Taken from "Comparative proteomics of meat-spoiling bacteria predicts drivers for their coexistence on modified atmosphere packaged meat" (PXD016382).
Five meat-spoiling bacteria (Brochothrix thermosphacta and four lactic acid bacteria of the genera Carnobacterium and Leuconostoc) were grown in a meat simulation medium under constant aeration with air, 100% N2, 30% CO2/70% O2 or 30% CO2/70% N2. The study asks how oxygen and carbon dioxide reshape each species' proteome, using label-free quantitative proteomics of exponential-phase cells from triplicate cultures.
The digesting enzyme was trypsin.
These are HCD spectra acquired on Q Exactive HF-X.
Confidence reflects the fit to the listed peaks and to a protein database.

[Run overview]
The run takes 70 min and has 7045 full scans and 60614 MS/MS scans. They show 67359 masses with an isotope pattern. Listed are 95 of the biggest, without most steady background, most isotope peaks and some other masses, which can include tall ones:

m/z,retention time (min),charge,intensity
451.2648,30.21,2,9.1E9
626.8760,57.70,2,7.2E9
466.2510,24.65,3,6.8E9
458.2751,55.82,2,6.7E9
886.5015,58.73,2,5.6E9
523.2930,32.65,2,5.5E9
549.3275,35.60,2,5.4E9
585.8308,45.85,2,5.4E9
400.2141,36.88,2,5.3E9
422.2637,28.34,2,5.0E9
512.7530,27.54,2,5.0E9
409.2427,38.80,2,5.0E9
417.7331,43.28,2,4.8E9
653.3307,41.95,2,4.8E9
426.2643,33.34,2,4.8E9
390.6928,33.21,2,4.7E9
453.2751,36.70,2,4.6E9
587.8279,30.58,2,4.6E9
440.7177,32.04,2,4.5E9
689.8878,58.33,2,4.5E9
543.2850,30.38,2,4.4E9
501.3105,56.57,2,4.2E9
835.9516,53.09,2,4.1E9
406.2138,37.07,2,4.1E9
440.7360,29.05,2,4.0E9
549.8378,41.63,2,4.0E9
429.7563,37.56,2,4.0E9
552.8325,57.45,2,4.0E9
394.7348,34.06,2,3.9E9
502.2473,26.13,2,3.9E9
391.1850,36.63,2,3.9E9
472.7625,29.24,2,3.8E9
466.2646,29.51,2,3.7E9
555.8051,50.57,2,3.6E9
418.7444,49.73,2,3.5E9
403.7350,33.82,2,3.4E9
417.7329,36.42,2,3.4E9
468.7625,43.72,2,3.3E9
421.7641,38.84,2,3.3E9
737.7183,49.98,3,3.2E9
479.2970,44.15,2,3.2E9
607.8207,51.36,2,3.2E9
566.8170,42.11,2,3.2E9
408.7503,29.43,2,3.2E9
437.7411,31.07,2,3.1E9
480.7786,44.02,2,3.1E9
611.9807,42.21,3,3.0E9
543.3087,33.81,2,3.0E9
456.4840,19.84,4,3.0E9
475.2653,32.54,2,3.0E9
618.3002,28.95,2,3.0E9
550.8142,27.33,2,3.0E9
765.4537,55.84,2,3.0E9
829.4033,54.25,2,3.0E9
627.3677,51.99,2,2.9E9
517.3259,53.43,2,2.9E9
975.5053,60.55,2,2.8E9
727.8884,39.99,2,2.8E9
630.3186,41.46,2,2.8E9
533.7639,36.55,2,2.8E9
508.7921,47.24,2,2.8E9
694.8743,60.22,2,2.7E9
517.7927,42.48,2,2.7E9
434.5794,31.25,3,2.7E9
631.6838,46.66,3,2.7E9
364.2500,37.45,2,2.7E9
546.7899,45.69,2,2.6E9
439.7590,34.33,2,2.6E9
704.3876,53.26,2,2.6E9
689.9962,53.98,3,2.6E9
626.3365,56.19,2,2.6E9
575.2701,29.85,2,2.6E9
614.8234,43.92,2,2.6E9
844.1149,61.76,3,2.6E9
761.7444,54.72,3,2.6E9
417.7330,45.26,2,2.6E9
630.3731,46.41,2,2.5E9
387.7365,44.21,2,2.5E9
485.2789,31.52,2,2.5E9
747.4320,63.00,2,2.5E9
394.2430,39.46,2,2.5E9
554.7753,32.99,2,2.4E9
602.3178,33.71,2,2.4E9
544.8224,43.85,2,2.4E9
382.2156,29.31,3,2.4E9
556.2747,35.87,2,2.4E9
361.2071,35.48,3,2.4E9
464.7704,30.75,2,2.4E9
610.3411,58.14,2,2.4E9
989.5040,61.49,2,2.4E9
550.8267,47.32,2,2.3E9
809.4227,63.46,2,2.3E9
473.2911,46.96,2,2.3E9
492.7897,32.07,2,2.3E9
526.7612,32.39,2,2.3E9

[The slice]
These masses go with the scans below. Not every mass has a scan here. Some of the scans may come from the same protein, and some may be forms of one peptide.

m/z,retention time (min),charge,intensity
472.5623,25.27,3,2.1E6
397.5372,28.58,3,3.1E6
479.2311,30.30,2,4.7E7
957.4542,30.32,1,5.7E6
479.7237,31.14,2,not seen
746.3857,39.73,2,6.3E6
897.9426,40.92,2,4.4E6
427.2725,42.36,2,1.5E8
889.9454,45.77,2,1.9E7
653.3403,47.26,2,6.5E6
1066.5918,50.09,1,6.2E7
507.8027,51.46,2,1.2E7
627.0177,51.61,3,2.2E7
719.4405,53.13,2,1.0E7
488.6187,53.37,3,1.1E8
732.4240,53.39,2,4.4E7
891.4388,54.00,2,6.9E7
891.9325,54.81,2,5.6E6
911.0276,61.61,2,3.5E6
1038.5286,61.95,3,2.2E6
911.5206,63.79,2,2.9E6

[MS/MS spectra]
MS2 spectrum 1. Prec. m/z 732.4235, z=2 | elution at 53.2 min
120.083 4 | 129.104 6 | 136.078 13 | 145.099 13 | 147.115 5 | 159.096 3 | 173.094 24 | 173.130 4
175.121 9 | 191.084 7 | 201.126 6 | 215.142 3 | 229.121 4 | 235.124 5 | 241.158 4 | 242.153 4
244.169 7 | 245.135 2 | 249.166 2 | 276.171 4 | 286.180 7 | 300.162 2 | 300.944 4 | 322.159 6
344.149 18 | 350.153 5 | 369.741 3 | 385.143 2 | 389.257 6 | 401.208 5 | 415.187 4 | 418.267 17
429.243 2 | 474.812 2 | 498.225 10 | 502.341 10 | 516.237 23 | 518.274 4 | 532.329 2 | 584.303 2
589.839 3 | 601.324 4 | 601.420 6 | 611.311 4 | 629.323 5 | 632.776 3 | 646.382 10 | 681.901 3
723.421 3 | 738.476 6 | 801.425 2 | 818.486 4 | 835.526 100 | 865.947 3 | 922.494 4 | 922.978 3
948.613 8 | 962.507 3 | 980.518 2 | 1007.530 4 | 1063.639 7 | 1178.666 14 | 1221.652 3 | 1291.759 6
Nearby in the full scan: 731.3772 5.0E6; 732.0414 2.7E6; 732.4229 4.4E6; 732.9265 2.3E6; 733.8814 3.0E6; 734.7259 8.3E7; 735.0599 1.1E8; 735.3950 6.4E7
Fragment annotation: y1+ 175.121 | y2+ 276.171 | y3+ 389.257 | y4+ 502.341 | y6+ 738.476 | y6++ 369.741 | y7+ 835.526 | y7++ 418.267 | y8+ 948.613 | y8++ 474.812 | y9+ 1063.639 | y9++ 532.329 | y10+ 1178.666 | y10++ 589.839 | y11+ 1291.759 | y11++ 646.382 | y12++ 681.901 | b2+ 173.094 | b3+ 286.180 | b4+ 401.208 | b5+ 516.237 | b6+ 629.323 | b9+ 962.507 | b5-H2O+ 498.225 | b6-H2O+ 611.311 | a2+ 145.099 | a6+ 601.324 | precursor-H2O++ 723.421 | int. LD-CO 201.126 | int. LT 215.142 | int. LD 229.121 | int. PH 235.124 | int. ALD 300.162 | int. LDD 344.149 | int. ALDD 415.187
Interpretation: TALDDIPHVILTR, 99%
Protein: D-3-phosphoglycerate dehydrogenase (KIJ12_08425, A0A9Q3XTQ0)

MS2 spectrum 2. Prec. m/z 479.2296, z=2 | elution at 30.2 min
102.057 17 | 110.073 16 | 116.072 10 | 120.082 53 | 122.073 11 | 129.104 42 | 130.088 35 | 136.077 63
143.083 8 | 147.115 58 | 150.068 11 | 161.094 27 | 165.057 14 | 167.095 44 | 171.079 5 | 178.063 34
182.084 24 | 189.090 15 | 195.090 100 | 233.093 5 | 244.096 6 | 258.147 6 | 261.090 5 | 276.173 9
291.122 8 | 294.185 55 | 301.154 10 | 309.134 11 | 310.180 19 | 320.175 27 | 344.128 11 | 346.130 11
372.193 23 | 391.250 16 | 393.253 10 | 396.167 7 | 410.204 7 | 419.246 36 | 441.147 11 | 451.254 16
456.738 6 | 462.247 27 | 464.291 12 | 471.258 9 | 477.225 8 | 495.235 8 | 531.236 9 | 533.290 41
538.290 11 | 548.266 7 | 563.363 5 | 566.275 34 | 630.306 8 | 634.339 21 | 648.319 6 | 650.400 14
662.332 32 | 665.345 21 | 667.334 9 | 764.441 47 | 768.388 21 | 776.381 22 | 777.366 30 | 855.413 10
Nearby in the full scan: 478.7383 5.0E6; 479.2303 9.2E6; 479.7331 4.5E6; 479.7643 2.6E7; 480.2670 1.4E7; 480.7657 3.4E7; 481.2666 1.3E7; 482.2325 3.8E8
Fragment annotation: y1+ 182.084 | b2+ 320.175 | b3+ 419.246 | b4+ 533.290 | b5+ 662.332 | b6+ 776.381 | b4-H2O++ 258.147 | a3+ 391.250 | a5+ 634.339 | imm. E 102.057 | imm. Y 136.077
Interpretation: RYVNENY, 98%
Protein: D-3-phosphoglycerate dehydrogenase (KIJ12_08425, A0A9Q3XTQ0)
Apparently also in the isolation window: GHNSVAVFK, 2+, precursor 479.76. Ions: y1+ 147.115 | b2+ 195.090 | y2+ 294.185 | b3+ 309.134 | y3+ 393.253 | b4+ 396.167 | y4+ 464.291 | b5+ 495.235 | y5+ 563.363 | b6+ 566.275 | y6+ 650.400 | b7+ 665.345 | y7+ 764.441

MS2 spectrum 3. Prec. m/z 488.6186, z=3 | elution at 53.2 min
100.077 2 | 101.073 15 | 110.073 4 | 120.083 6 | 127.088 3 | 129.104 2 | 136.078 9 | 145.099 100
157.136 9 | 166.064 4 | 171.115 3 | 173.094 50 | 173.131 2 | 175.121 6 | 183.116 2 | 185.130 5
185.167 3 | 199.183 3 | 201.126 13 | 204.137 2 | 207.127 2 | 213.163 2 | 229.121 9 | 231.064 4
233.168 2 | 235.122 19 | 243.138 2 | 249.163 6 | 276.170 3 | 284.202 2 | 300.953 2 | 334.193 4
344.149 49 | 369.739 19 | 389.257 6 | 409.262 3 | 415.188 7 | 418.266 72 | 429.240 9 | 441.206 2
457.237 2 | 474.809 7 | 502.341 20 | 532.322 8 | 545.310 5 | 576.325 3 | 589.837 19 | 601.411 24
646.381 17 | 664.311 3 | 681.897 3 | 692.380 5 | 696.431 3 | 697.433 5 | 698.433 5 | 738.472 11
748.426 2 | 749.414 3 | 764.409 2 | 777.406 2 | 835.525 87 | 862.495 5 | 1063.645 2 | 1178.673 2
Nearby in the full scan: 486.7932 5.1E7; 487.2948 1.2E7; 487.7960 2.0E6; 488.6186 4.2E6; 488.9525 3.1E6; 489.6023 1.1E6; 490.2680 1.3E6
The same neutral mass as scan 1, at another charge and at about the same time. The peaks in common include that scan's y7++, y8++, y9+, y9++, y10+, y10++, y11++ and y12++.
Fragment annotation: y1+ 175.121 | y2+ 276.170 | y3+ 389.257 | y4+ 502.341 | y5+ 601.411 | y6+ 738.472 | y6++ 369.739 | y7+ 835.525 | y7++ 418.266 | y8++ 474.809 | y9+ 1063.645 | y9++ 532.322 | y10+ 1178.673 | y10++ 589.837 | y11++ 646.381 | y12++ 681.897 | b2+ 173.094 | y7-H2O++ 409.262 | a2+ 145.099 | int. AL-CO 157.136 | int. AL 185.130 | int. VI-CO 185.167 | int. LD-CO 201.126 | int. PH-CO 207.127 | int. VI 213.163 | int. LD 229.121 | int. DD 231.064 | int. PH 235.122 | int. PHV 334.193 | int. LDD 344.149 | int. ALDD 415.188 | int. DDIP 441.206 | int. LDDI 457.237 | imm. H 110.073
Interpretation: TALDDIPHVILTR, 99%
Protein: D-3-phosphoglycerate dehydrogenase (KIJ12_08425, A0A9Q3XTQ0)

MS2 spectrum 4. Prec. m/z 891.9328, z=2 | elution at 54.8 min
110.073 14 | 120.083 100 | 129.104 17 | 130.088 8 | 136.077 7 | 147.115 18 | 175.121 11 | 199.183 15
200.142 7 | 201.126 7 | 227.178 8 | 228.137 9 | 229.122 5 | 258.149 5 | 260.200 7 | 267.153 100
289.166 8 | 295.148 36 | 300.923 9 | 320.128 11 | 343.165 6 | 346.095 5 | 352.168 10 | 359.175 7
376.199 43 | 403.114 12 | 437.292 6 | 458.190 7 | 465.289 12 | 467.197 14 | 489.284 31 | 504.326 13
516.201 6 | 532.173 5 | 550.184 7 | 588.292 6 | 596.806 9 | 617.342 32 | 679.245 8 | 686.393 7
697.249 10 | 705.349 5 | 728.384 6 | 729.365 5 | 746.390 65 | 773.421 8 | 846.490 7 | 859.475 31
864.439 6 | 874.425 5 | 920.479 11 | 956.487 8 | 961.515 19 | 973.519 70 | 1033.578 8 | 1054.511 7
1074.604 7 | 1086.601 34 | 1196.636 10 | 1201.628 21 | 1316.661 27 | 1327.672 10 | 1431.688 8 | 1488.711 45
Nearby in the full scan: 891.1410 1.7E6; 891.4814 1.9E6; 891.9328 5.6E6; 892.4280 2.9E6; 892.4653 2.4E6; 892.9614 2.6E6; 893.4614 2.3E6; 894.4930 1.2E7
Fragment annotation: y1+ 175.121 | y2+ 289.166 | y3+ 376.199 | y4+ 489.284 | y5+ 617.342 | y6+ 746.390 | y7+ 859.475 | y8+ 973.519 | y9+ 1086.601 | y10+ 1201.628 | y11+ 1316.661 | y12+ 1431.688 | y13+ 1488.711 | b2+ 295.148 | b3+ 352.168 | b4+ 467.197 | b6+ 697.249 | y3-NH3+ 359.175 | y6-H2O+ 728.384 | y6-NH3+ 729.365 | y8-NH3+ 956.487 | b6-H2O+ 679.245 | a2+ 267.153 | int. IN-CO 200.142 | int. LS 201.126 | int. IN 228.137 | int. DI 229.122 | int. FGD 320.128 | int. DIN 343.165 | int. DN(deam)D 346.095 | int. GDN(deam)D 403.114 | int. N(deam)DIN 458.190 | imm. F 120.083
Interpretation: FFGDN(deam)DINIEQLSNR, 99%
Protein: D-3-phosphoglycerate dehydrogenase (KIJ12_08425, A0A9Q3XTQ0)

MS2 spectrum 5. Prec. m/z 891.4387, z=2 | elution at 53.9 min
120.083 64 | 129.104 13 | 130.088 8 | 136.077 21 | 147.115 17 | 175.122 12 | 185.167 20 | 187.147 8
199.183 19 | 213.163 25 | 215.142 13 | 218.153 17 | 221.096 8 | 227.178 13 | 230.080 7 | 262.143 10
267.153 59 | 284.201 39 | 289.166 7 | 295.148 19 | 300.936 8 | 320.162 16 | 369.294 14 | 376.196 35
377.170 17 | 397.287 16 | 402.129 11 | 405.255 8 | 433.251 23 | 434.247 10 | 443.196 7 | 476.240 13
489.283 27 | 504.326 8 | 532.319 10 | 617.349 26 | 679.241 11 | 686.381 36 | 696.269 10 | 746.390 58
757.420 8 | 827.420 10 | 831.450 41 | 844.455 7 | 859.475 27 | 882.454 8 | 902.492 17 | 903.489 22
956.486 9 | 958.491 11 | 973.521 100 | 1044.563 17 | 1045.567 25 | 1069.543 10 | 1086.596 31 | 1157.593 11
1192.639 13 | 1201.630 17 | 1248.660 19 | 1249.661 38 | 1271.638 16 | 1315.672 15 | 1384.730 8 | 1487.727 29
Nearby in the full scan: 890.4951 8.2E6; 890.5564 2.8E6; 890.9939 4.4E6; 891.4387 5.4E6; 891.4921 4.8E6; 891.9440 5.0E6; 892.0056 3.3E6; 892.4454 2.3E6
Compared with scan 4, this peptide measures about 0.99 Da lighter. Recurring here: scan 4's y3+, y4+, y5+, y6+, y7+, y8+, y9+ and y10+. Shifted by that mass: that scan's b6+ to 696.269, y11+ to 1315.672, y13+ to 1487.727.
Fragment annotation: y1+ 175.122 | y2+ 289.166 | y3+ 376.196 | y4+ 489.283 | y5+ 617.349 | y6+ 746.390 | y7+ 859.475 | y8+ 973.521 | y9+ 1086.596 | y10+ 1201.630 | y11+ 1315.672 | y13+ 1487.727 | b2+ 295.148 | b6+ 696.269 | y8-NH3+ 956.486 | b6-NH3+ 679.241 | a2+ 267.153 | int. DN 230.080 | int. GDND 402.129 | imm. F 120.083
Interpretation: FFGDNDINIEQLSNR, 99%
Protein: D-3-phosphoglycerate dehydrogenase (KIJ12_08425, A0A9Q3XTQ0)
Apparently also in the isolation window: LVYGVGFAAAPAMNTVAK, 2+, precursor 890.49. Ions: y1+ 147.115 | b2+ 213.163 | y2+ 218.153 | b4+ 433.251 | b5+ 532.319 | y8+ 831.450 | y9+ 902.492 | y11+ 1044.563 | b13+ 1248.660

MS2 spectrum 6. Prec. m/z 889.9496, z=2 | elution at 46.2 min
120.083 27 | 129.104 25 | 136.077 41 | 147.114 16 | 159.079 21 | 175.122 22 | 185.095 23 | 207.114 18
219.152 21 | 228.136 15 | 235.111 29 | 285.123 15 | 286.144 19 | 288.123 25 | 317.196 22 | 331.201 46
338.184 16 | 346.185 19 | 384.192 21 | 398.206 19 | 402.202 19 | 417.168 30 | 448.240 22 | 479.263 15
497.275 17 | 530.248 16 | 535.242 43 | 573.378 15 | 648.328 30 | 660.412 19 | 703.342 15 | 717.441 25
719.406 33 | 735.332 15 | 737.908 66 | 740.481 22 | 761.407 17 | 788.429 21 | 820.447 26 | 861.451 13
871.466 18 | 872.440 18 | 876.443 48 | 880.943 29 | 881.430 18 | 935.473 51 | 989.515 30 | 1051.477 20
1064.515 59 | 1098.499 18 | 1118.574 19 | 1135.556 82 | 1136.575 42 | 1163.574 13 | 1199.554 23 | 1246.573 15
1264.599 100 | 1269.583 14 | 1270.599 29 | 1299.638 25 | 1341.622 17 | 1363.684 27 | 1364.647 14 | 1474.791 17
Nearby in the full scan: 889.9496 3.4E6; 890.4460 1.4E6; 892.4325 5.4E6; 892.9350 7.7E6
Fragment annotation: y1+ 175.122 | y3+ 317.196 | y4+ 448.240 | y8+ 820.447 | y9+ 935.473 | y10+ 1064.515 | y11+ 1135.556 | y12+ 1264.599 | b3+ 228.136 | b5-H2O+ 398.206 | b6-H2O+ 497.275 | precursor-H2O++ 880.943 | precursor-NH3++ 881.430 | int. AEDT 417.168
Interpretation: IGGSTVEAEDTSALMAAR, 90%
Protein: D-3-phosphoglycerate dehydrogenase (KIJ12_08425, A0A9Q3XTQ0)

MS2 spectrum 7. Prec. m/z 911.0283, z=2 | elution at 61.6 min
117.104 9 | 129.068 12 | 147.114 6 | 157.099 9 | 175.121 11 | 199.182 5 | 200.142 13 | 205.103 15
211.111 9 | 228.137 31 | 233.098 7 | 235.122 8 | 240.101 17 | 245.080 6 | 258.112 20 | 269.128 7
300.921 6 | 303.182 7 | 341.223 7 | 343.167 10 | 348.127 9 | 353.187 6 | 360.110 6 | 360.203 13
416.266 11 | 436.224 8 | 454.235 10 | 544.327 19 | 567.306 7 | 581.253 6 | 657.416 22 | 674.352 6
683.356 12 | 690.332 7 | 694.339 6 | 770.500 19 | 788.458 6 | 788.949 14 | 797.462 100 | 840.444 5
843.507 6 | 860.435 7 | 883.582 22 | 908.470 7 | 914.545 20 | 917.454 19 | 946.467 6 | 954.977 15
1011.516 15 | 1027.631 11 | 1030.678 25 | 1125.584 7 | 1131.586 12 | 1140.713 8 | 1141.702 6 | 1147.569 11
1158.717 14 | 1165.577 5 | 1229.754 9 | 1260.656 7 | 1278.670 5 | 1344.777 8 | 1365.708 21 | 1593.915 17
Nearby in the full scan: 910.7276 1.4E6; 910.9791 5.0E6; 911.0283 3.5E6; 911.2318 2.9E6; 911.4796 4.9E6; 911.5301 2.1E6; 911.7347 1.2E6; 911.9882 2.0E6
Fragment annotation: y1+ 147.114 | y7+ 843.507 | y8+ 914.545 | y9+ 1027.631 | y10+ 1140.713 | y15+ 1593.915 | y15++ 797.462 | b2+ 228.137 | y15-H2O++ 788.458 | y15-NH3++ 788.949 | b2-NH3+ 211.111 | a2+ 200.142 | int. PGN 269.128 | int. NLL 341.223
Interpretation: VQPGNGQLIANLLEQVK, 90%
Protein: Arginine repressor (argR, A0A9Q3SY56)
Apparently also in the isolation window: TMDEDAQFLLLQLQR, 2+, precursor 910.98. Ions: y1+ 175.121 | b2+ 233.098 | y2+ 303.182 | b3+ 348.127 | y3+ 416.266 | y4+ 544.327 | y5+ 657.416 | y6+ 770.500 | y7+ 883.582 | y9+ 1158.717 | y10+ 1229.754 | y11+ 1344.777

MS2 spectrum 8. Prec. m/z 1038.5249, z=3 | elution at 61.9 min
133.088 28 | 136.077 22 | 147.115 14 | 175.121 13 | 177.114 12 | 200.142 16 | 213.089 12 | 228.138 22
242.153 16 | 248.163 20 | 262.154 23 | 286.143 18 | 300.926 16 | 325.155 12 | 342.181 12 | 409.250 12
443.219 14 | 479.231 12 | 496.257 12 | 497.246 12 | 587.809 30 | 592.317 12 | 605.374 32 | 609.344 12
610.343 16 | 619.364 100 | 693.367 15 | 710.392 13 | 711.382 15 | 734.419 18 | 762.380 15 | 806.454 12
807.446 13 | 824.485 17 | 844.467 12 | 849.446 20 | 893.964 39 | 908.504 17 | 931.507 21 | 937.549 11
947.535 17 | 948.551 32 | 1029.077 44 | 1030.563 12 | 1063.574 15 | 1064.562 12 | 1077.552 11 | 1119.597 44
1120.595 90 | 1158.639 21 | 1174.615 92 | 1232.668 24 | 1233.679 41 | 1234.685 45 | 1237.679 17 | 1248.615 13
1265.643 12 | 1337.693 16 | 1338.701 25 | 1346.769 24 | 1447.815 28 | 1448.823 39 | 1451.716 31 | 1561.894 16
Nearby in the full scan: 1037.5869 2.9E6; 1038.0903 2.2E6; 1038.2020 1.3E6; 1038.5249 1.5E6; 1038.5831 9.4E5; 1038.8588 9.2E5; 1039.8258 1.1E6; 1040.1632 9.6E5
Fragment annotation: y1+ 147.115 | y2+ 248.163 | y5+ 605.374 | y6+ 734.419 | y7+ 849.446 | y9+ 1077.552 | y10+ 1174.615 | y10++ 587.809 | y11+ 1337.693 | y12+ 1451.716 | b2+ 242.153 | b6+ 762.380 | b11+ 1248.615 | imm. Y 136.077 | y11+ isotope 1338.701
Interpretation: QLDEYLTTGNIIN(deam)SVNYPDIDEPFITK, 60% / QLDEYLTTGN(deam)IINSVNYPDIDEPFITK, 15% / QLDEYLTTGNIINSVNYPDIDEPFITK at M+1, 10% / none of these, 15%
Deamidation and a 13C precursor both add about 1 Da.
Protein: D-3-phosphoglycerate dehydrogenase (KIJ12_08425, A0A9Q3XTQ0)

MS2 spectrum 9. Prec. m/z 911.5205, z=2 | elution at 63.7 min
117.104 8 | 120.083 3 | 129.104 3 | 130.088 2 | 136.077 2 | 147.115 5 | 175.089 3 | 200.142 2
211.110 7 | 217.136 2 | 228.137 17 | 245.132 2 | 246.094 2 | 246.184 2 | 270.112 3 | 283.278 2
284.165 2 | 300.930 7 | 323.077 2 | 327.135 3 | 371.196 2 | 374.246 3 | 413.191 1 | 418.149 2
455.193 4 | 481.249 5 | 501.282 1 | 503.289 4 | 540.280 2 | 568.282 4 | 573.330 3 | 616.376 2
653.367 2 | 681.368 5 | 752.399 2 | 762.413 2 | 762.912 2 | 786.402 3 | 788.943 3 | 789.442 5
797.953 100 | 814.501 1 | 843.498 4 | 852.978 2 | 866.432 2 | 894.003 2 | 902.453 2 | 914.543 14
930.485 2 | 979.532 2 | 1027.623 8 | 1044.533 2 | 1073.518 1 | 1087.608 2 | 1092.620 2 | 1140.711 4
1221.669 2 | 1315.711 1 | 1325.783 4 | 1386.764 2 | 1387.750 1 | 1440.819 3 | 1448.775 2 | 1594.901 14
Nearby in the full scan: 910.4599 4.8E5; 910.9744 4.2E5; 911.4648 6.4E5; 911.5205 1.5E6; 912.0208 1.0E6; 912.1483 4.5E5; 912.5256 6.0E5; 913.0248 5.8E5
Relative to scan 7, this peptide measures about 0.98 Da heavier. Recurring here: scan 7's b2+, y1+, y7+, y8+, y9+ and y10+. Shifted by that mass, divided by the ion's charge: scan 7's y15+ to 1594.901, y15++ to 797.953.
Fragment annotation: y1+ 147.115 | y2+ 246.184 | y3+ 374.246 | y4+ 503.289 | y5+ 616.376 | y7+ 843.498 | y8+ 914.543 | y9+ 1027.623 | y10+ 1140.711 | y12+ 1325.783 | y13+ 1440.819 | y15+ 1594.901 | y15++ 797.953 | b2+ 228.137 | b10+ 979.532 | y1-H2O+ 129.104 | y1-NH3+ 130.088 | y15-H2O++ 788.943 | y15-NH3++ 789.442 | y16-H2O++ 852.978 | b2-NH3+ 211.110 | a2+ 200.142 | int. PGN(deam) 270.112 | int. PGN(deam)G 327.135 | int. LEQ 371.196 | int. PGN(deam)GQ 455.193 | int. PGN(deam)GQL 568.282
Interpretation: VQPGN(deam)GQLIANLLEQVK, 98%
Protein: Arginine repressor (argR, A0A9Q3SY56)

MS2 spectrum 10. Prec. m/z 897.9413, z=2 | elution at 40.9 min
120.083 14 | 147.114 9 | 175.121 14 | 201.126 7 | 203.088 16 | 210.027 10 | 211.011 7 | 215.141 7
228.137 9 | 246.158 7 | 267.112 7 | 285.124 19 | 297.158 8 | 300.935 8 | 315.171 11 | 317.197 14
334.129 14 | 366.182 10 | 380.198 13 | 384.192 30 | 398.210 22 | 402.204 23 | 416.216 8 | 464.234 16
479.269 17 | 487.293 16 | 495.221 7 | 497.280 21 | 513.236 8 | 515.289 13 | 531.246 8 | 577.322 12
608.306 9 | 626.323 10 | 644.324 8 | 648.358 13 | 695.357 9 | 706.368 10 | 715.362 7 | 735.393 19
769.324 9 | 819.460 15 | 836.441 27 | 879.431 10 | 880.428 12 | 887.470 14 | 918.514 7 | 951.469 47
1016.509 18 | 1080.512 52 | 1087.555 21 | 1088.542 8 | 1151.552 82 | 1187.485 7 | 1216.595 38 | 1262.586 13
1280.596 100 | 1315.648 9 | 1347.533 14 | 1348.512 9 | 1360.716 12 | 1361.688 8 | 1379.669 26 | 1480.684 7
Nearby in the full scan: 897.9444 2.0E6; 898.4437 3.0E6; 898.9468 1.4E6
Compared with scan 6, the neutral mass is about 15.98 Da heavier. The peaks in common include that scan's b3+, y1+ and y3+. Moved by the same mass: scan 6's y4+ to 464.234, y8+ to 836.441, y9+ to 951.469, y10+ to 1080.512, y11+ to 1151.552.
Fragment annotation: y1+ 175.121 | y2+ 246.158 | y3+ 317.197 | y4+ 464.234 | y5+ 577.322 | y6+ 648.358 | y7+ 735.393 | y8+ 836.441 | y9+ 951.469 | y10+ 1080.512 | y11+ 1151.552 | y12+ 1280.596 | y13+ 1379.669 | b3+ 228.137 | b4+ 315.171 | b5+ 416.216 | b6+ 515.289 | y9-CH4SO+ 887.470 | y10-CH4SO+ 1016.509 | y11-CH4SO+ 1087.555 | y12-CH4SO+ 1216.595 | y12-H2O+ 1262.586 | b4-H2O+ 297.158 | b5-H2O+ 398.210 | b6-H2O+ 497.280 | b7-H2O+ 626.323 | a6+ 487.293 | int. TV 201.126
Interpretation: IGGSTVEAEDTSALM(ox)AAR, 99%
Protein: D-3-phosphoglycerate dehydrogenase (KIJ12_08425, A0A9Q3XTQ0)

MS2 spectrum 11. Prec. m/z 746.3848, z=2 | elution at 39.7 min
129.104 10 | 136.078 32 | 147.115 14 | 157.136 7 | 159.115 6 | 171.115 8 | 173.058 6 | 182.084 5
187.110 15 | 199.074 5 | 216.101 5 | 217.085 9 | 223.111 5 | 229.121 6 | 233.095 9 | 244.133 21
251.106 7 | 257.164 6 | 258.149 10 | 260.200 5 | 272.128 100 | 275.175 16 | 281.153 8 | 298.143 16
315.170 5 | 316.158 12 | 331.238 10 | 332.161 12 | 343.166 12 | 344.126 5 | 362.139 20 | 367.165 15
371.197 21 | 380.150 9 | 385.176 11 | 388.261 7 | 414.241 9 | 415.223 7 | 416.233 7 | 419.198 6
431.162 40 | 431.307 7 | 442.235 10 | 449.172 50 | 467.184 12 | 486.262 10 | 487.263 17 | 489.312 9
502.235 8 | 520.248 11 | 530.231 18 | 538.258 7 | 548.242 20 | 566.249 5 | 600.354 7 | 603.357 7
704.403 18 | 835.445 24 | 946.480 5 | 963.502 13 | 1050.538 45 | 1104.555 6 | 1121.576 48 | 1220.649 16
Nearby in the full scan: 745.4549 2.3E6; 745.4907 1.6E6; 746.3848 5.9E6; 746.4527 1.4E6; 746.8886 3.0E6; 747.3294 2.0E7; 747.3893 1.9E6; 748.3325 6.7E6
Fragment annotation: y1+ 147.115 | y2+ 275.175 | y3+ 388.261 | y4+ 489.312 | y5+ 603.357 | y6+ 704.403 | y7+ 835.445 | y8+ 963.502 | y9+ 1050.538 | y10+ 1121.576 | y11+ 1220.649 | b2+ 173.058 | b3+ 272.128 | b4+ 371.197 | b5+ 442.235 | y1-H2O+ 129.104 | y2-H2O+ 257.164 | y2-NH3+ 258.149 | y8-NH3+ 946.480 | y10-NH3+ 1104.555 | a3+ 244.133 | a5+ 414.241 | int. VA 171.115 | int. SQ 216.101
Interpretation: DGVVASQMTNTIQK, 99%
Protein: Arginine repressor (argR, A0A9Q3SY56)

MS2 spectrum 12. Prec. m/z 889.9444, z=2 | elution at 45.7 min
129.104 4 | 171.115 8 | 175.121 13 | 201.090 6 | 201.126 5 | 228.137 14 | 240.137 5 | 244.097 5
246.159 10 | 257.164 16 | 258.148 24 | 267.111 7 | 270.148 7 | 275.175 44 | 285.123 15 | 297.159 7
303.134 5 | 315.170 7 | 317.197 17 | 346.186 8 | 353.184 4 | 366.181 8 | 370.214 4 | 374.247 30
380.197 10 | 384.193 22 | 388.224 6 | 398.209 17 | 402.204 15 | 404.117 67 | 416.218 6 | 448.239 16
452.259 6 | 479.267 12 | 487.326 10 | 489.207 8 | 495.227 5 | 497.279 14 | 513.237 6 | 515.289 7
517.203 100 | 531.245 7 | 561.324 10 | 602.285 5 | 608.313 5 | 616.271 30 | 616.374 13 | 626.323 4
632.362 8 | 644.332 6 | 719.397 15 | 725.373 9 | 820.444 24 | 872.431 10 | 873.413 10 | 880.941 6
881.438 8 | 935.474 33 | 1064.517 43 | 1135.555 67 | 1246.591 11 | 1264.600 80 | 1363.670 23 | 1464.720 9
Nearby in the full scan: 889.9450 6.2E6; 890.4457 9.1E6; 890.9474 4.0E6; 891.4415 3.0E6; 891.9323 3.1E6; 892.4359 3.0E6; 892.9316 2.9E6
The same precursor as scan 6 and at about the same time. Recurring here: scan 6's y1+, y3+, y4+, y8+, y9+, y10+, y11+ and y12+.
Fragment annotation: y1+ 175.121 | y2+ 246.159 | y3+ 317.197 | y4+ 448.239 | y5+ 561.324 | y6+ 632.362 | y7+ 719.397 | y8+ 820.444 | y9+ 935.474 | y10+ 1064.517 | y11+ 1135.555 | y12+ 1264.600 | y13+ 1363.670 | y14+ 1464.720 | b2+ 171.115 | b3+ 228.137 | b4+ 315.170 | b5+ 416.218 | b6+ 515.289 | b7+ 644.332 | y12-H2O+ 1246.591 | b4-H2O+ 297.159 | b5-H2O+ 398.209 | b6-H2O+ 497.279 | b7-H2O+ 626.323 | a5+ 388.224 | precursor-H2O++ 880.941 | precursor-NH3++ 881.438 | int. EA 201.090 | int. TV 201.126 | int. GGST 303.134
Interpretation: IGGSTVEAEDTSALMAAR, 99%
Protein: D-3-phosphoglycerate dehydrogenase (KIJ12_08425, A0A9Q3XTQ0)

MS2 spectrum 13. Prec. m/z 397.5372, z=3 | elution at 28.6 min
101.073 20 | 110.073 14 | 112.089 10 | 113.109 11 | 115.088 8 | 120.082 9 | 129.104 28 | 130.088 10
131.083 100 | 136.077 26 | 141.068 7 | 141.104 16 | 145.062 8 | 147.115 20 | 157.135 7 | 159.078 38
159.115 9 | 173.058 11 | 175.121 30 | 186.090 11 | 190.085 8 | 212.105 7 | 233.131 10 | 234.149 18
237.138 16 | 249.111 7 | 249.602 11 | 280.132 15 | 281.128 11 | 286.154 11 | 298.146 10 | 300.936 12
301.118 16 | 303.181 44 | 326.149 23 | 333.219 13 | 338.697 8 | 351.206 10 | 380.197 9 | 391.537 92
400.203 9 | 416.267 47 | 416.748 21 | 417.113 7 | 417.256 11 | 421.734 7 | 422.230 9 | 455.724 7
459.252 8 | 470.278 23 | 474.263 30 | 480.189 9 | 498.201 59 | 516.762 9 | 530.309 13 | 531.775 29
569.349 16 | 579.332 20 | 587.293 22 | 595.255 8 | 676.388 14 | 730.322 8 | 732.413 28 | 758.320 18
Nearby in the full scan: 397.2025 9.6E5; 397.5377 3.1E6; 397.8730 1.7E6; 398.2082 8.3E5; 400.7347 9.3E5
Fragment annotation: y1+ 175.121 | y2+ 303.181 | y3+ 416.267 | y4+ 579.332 | y5+ 676.388 | y5++ 338.697 | y6++ 416.748 | y7++ 474.263 | y8++ 531.775 | y2-NH3+ 286.154 | b4-NH3+ 498.201 | b4-H2O++ 249.111 | b4-NH3++ 249.602 | b5-NH3+ 595.255 | b6-NH3+ 758.320 | a1+ 101.073 | precursor-H2O+++ 391.537 | imm. R-NH3 112.089 | imm. Y 136.077
Interpretation: QDDRPYLQR, 90%
Protein: Arginine repressor (argR, A0A9Q3SY56)

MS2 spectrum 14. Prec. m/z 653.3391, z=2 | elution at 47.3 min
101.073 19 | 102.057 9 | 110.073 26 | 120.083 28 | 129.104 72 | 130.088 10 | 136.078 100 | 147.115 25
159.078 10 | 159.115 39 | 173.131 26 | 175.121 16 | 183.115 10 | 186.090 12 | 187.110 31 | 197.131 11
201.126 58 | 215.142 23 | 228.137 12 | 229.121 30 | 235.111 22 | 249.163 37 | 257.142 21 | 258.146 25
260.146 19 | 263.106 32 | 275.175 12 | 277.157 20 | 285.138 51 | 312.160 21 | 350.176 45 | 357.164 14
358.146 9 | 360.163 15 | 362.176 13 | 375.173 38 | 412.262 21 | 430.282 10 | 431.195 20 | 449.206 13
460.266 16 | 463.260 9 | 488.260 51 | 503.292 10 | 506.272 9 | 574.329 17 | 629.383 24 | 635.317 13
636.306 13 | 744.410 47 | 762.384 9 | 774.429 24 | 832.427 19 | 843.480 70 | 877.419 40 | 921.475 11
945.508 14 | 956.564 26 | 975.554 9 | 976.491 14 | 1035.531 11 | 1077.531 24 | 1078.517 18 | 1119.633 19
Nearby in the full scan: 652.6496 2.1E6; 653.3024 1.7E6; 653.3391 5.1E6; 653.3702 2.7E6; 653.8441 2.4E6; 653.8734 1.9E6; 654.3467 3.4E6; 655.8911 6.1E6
Fragment annotation: none made
Interpretation: unassigned

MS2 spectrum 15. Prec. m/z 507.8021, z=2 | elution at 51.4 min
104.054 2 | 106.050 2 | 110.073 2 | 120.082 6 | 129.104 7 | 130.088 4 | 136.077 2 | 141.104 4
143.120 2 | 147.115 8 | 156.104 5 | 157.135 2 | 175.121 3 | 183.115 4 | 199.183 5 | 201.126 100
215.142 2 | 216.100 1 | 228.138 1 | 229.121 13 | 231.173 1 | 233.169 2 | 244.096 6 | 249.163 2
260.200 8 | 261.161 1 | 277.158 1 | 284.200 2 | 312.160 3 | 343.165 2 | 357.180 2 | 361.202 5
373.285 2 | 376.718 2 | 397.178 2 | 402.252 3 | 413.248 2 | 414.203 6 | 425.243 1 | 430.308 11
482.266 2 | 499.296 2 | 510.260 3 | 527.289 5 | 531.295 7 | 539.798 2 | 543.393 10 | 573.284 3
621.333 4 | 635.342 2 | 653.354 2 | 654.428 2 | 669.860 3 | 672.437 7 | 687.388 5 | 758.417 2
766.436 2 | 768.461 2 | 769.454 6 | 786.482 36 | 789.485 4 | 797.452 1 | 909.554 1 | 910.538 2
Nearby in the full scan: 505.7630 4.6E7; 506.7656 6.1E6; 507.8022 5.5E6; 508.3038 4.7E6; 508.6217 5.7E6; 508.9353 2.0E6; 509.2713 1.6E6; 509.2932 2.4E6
Fragment annotation: y1+ 147.115 | y2+ 260.200 | y3+ 373.285 | y4+ 430.308 | y5+ 543.393 | y6+ 672.437 | y7+ 786.482 | b2+ 229.121 | b3+ 343.165 | y1-H2O+ 129.104 | y1-NH3+ 130.088 | y6-H2O+ 654.428 | y7-NH3+ 769.454 | a2+ 201.126 | int. NE-CO 216.100 | int. IN 228.138 | int. NE 244.096 | int. LGL 284.200 | int. INE 357.180 | int. NELG 414.203
Interpretation: DINELGLIK, 99%
Protein: Arginine repressor (argR, A0A9Q3SY56)
Apparently also in the isolation window: LMHGLTLAGVELNR, 3+, precursor 508.62. Ions: y1+ 175.121 | y3+ 402.252 | y4+ 531.295 | b6+ 653.354 | y6+ 687.388 | b7+ 766.436

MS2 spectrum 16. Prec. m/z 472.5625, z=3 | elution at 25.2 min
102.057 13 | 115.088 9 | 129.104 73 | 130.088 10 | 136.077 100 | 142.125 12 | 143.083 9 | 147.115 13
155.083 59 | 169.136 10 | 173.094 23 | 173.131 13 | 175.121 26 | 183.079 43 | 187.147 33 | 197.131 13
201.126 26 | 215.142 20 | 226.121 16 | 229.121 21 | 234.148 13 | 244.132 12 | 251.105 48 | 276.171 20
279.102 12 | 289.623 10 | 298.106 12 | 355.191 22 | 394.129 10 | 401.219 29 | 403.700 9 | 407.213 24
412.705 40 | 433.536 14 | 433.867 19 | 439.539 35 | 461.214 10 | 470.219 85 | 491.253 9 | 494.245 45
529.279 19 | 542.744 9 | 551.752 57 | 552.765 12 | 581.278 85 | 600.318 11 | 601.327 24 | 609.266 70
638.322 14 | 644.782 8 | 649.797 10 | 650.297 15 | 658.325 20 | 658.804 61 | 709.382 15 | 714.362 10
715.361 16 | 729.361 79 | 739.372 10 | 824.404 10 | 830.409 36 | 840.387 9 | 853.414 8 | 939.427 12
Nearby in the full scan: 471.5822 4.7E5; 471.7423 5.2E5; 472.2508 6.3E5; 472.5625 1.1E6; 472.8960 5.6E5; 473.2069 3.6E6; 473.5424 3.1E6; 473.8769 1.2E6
Fragment annotation: none made
Interpretation: none found

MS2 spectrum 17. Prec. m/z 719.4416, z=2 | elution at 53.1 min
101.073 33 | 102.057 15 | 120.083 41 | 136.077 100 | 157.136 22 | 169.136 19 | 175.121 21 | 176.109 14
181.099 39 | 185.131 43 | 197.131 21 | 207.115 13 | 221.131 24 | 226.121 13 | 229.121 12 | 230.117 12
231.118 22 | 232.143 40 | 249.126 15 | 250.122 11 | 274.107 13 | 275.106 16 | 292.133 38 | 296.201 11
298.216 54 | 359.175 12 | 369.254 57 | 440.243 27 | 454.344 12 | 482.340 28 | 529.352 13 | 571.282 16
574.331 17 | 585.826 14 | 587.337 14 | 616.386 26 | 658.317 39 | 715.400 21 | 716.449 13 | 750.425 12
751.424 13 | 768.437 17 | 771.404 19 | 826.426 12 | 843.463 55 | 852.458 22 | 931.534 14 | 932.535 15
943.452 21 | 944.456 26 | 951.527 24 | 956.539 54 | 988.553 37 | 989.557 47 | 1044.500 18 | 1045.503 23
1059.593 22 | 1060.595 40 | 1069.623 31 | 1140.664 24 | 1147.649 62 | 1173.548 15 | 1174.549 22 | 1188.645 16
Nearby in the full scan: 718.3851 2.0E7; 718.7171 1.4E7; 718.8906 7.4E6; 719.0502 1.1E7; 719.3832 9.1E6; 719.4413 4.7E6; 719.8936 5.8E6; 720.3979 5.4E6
Fragment annotation: y1+ 175.121 | y2+ 232.143 | y5+ 587.337 | y6+ 715.400 | y8+ 956.539 | y9+ 1069.623 | y10+ 1140.664 | b2+ 185.131 | b3+ 298.216 | b4+ 369.254 | b5+ 482.340 | y7-NH3+ 826.426 | a2+ 157.136 | a5+ 454.344 | imm. Q 101.073
Interpretation: ALLALIQQQQVGR, 99%
Protein: Arginine repressor (argR, A0A9Q3SY56)

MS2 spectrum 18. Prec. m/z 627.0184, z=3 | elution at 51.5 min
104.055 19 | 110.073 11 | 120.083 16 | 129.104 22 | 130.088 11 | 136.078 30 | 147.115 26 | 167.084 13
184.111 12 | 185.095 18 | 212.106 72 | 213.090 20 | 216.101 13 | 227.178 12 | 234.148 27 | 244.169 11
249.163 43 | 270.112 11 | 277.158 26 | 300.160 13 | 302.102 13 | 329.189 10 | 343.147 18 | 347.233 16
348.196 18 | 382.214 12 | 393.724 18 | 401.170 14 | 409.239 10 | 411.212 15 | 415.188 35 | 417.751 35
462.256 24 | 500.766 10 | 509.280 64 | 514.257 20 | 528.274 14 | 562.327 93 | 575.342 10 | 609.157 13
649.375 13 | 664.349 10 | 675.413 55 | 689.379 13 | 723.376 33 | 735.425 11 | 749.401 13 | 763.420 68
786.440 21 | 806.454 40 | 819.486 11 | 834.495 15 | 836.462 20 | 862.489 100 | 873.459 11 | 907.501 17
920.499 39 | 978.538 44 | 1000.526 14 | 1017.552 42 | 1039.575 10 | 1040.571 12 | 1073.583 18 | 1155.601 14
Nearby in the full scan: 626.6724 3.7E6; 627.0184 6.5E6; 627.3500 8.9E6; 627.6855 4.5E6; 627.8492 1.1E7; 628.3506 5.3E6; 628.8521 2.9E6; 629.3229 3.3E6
Fragment annotation: y1+ 147.115 | y2+ 234.148 | y3+ 347.233 | y5+ 562.327 | y6+ 675.413 | y7+ 806.454 | y8+ 920.499 | y9+ 1017.552 | y9++ 509.280 | b6+ 649.375 | b7+ 763.420 | b7++ 382.214 | b8+ 862.489 | b10+ 1073.583 | y1-NH3+ 130.088 | y9-NH3+ 1000.526 | y9-NH3++ 500.766 | a2+ 129.104 | a7+ 735.425 | a8+ 834.495 | int. PN-CO 184.111 | int. PN 212.106 | int. SQ 216.101 | int. II 227.178 | int. ISQ 329.189 | int. PNM 343.147 | imm. M 104.055 | imm. H 110.073
Interpretation: VGIIHENVPNMISQISK, 99%
Protein: D-3-phosphoglycerate dehydrogenase (KIJ12_08425, A0A9Q3XTQ0)
Apparently also in the isolation window: LYAALGFESVGK, 2+, precursor 627.85. Ions: b2+ 277.158 | b3+ 348.196 | y7+ 723.376 | y8+ 836.462 | y9+ 907.501 | y10+ 978.538

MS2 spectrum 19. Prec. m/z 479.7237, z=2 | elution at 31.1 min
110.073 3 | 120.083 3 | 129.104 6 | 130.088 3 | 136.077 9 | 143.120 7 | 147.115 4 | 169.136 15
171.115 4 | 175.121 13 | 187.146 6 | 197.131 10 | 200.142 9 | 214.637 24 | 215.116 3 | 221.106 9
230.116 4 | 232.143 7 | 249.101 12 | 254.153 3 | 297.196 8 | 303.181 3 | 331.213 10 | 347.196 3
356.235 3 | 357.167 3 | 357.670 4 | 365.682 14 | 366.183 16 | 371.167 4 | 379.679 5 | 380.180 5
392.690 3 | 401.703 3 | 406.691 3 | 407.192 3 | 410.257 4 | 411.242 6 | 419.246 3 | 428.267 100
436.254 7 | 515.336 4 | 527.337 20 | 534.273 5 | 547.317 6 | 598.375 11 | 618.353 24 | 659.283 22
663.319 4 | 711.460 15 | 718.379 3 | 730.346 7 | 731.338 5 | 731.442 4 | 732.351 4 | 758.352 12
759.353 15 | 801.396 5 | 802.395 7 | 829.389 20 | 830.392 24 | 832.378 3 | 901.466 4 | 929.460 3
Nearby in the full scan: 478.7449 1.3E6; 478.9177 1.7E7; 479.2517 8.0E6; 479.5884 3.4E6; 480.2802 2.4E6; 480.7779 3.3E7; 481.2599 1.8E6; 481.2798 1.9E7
Fragment annotation: none made
Interpretation: no confident match

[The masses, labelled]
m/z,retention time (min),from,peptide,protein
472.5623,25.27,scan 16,unassigned,-
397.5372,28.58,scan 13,QDDRPYLQR,argR
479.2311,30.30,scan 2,RYVNENY,D-3-phosphoglycerate dehydrogenase (A0A9Q3XTQ0)
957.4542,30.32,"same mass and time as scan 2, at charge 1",RYVNENY,D-3-phosphoglycerate dehydrogenase (A0A9Q3XTQ0)
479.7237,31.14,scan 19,unassigned,-
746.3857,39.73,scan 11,DGVVASQMTNTIQK,argR
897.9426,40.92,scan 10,IGGSTVEAEDTSALM(ox)AAR,D-3-phosphoglycerate dehydrogenase (A0A9Q3XTQ0)
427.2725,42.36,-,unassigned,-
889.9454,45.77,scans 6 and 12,IGGSTVEAEDTSALMAAR,D-3-phosphoglycerate dehydrogenase (A0A9Q3XTQ0)
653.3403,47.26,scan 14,unassigned,-
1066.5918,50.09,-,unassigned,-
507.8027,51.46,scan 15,DINELGLIK,argR
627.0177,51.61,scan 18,VGIIHENVPNMISQISK,D-3-phosphoglycerate dehydrogenase (A0A9Q3XTQ0)
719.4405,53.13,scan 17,ALLALIQQQQVGR,argR
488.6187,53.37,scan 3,TALDDIPHVILTR,D-3-phosphoglycerate dehydrogenase (A0A9Q3XTQ0)
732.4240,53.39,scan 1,TALDDIPHVILTR,D-3-phosphoglycerate dehydrogenase (A0A9Q3XTQ0)
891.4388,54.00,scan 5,FFGDNDINIEQLSNR,D-3-phosphoglycerate dehydrogenase (A0A9Q3XTQ0)
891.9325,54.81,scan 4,FFGDN(deam)DINIEQLSNR,D-3-phosphoglycerate dehydrogenase (A0A9Q3XTQ0)
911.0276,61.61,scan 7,VQPGNGQLIANLLEQVK,argR
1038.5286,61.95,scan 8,QLDEYLTTGNIIN(deam)SVNYPDIDEPFITK (uncertain),D-3-phosphoglycerate dehydrogenase (A0A9Q3XTQ0)
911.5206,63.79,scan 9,VQPGN(deam)GQLIANLLEQVK,argR

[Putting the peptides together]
- Scans 1, 2, 3, 4, 5, 6, 8, 10, 12 and 18: 6 peptides of D-3-phosphoglycerate dehydrogenase (KIJ12_08425, A0A9Q3XTQ0). These scans cover residues 270-314, 317-348 and 373-392 of its 392 residues.
- Scans 7, 9, 11, 13, 15 and 17: 5 peptides of Arginine repressor (argR, A0A9Q3SY56). These scans cover residues 9-21, 44-52, 67-75, 98-114 and 134-147 of its 151 residues.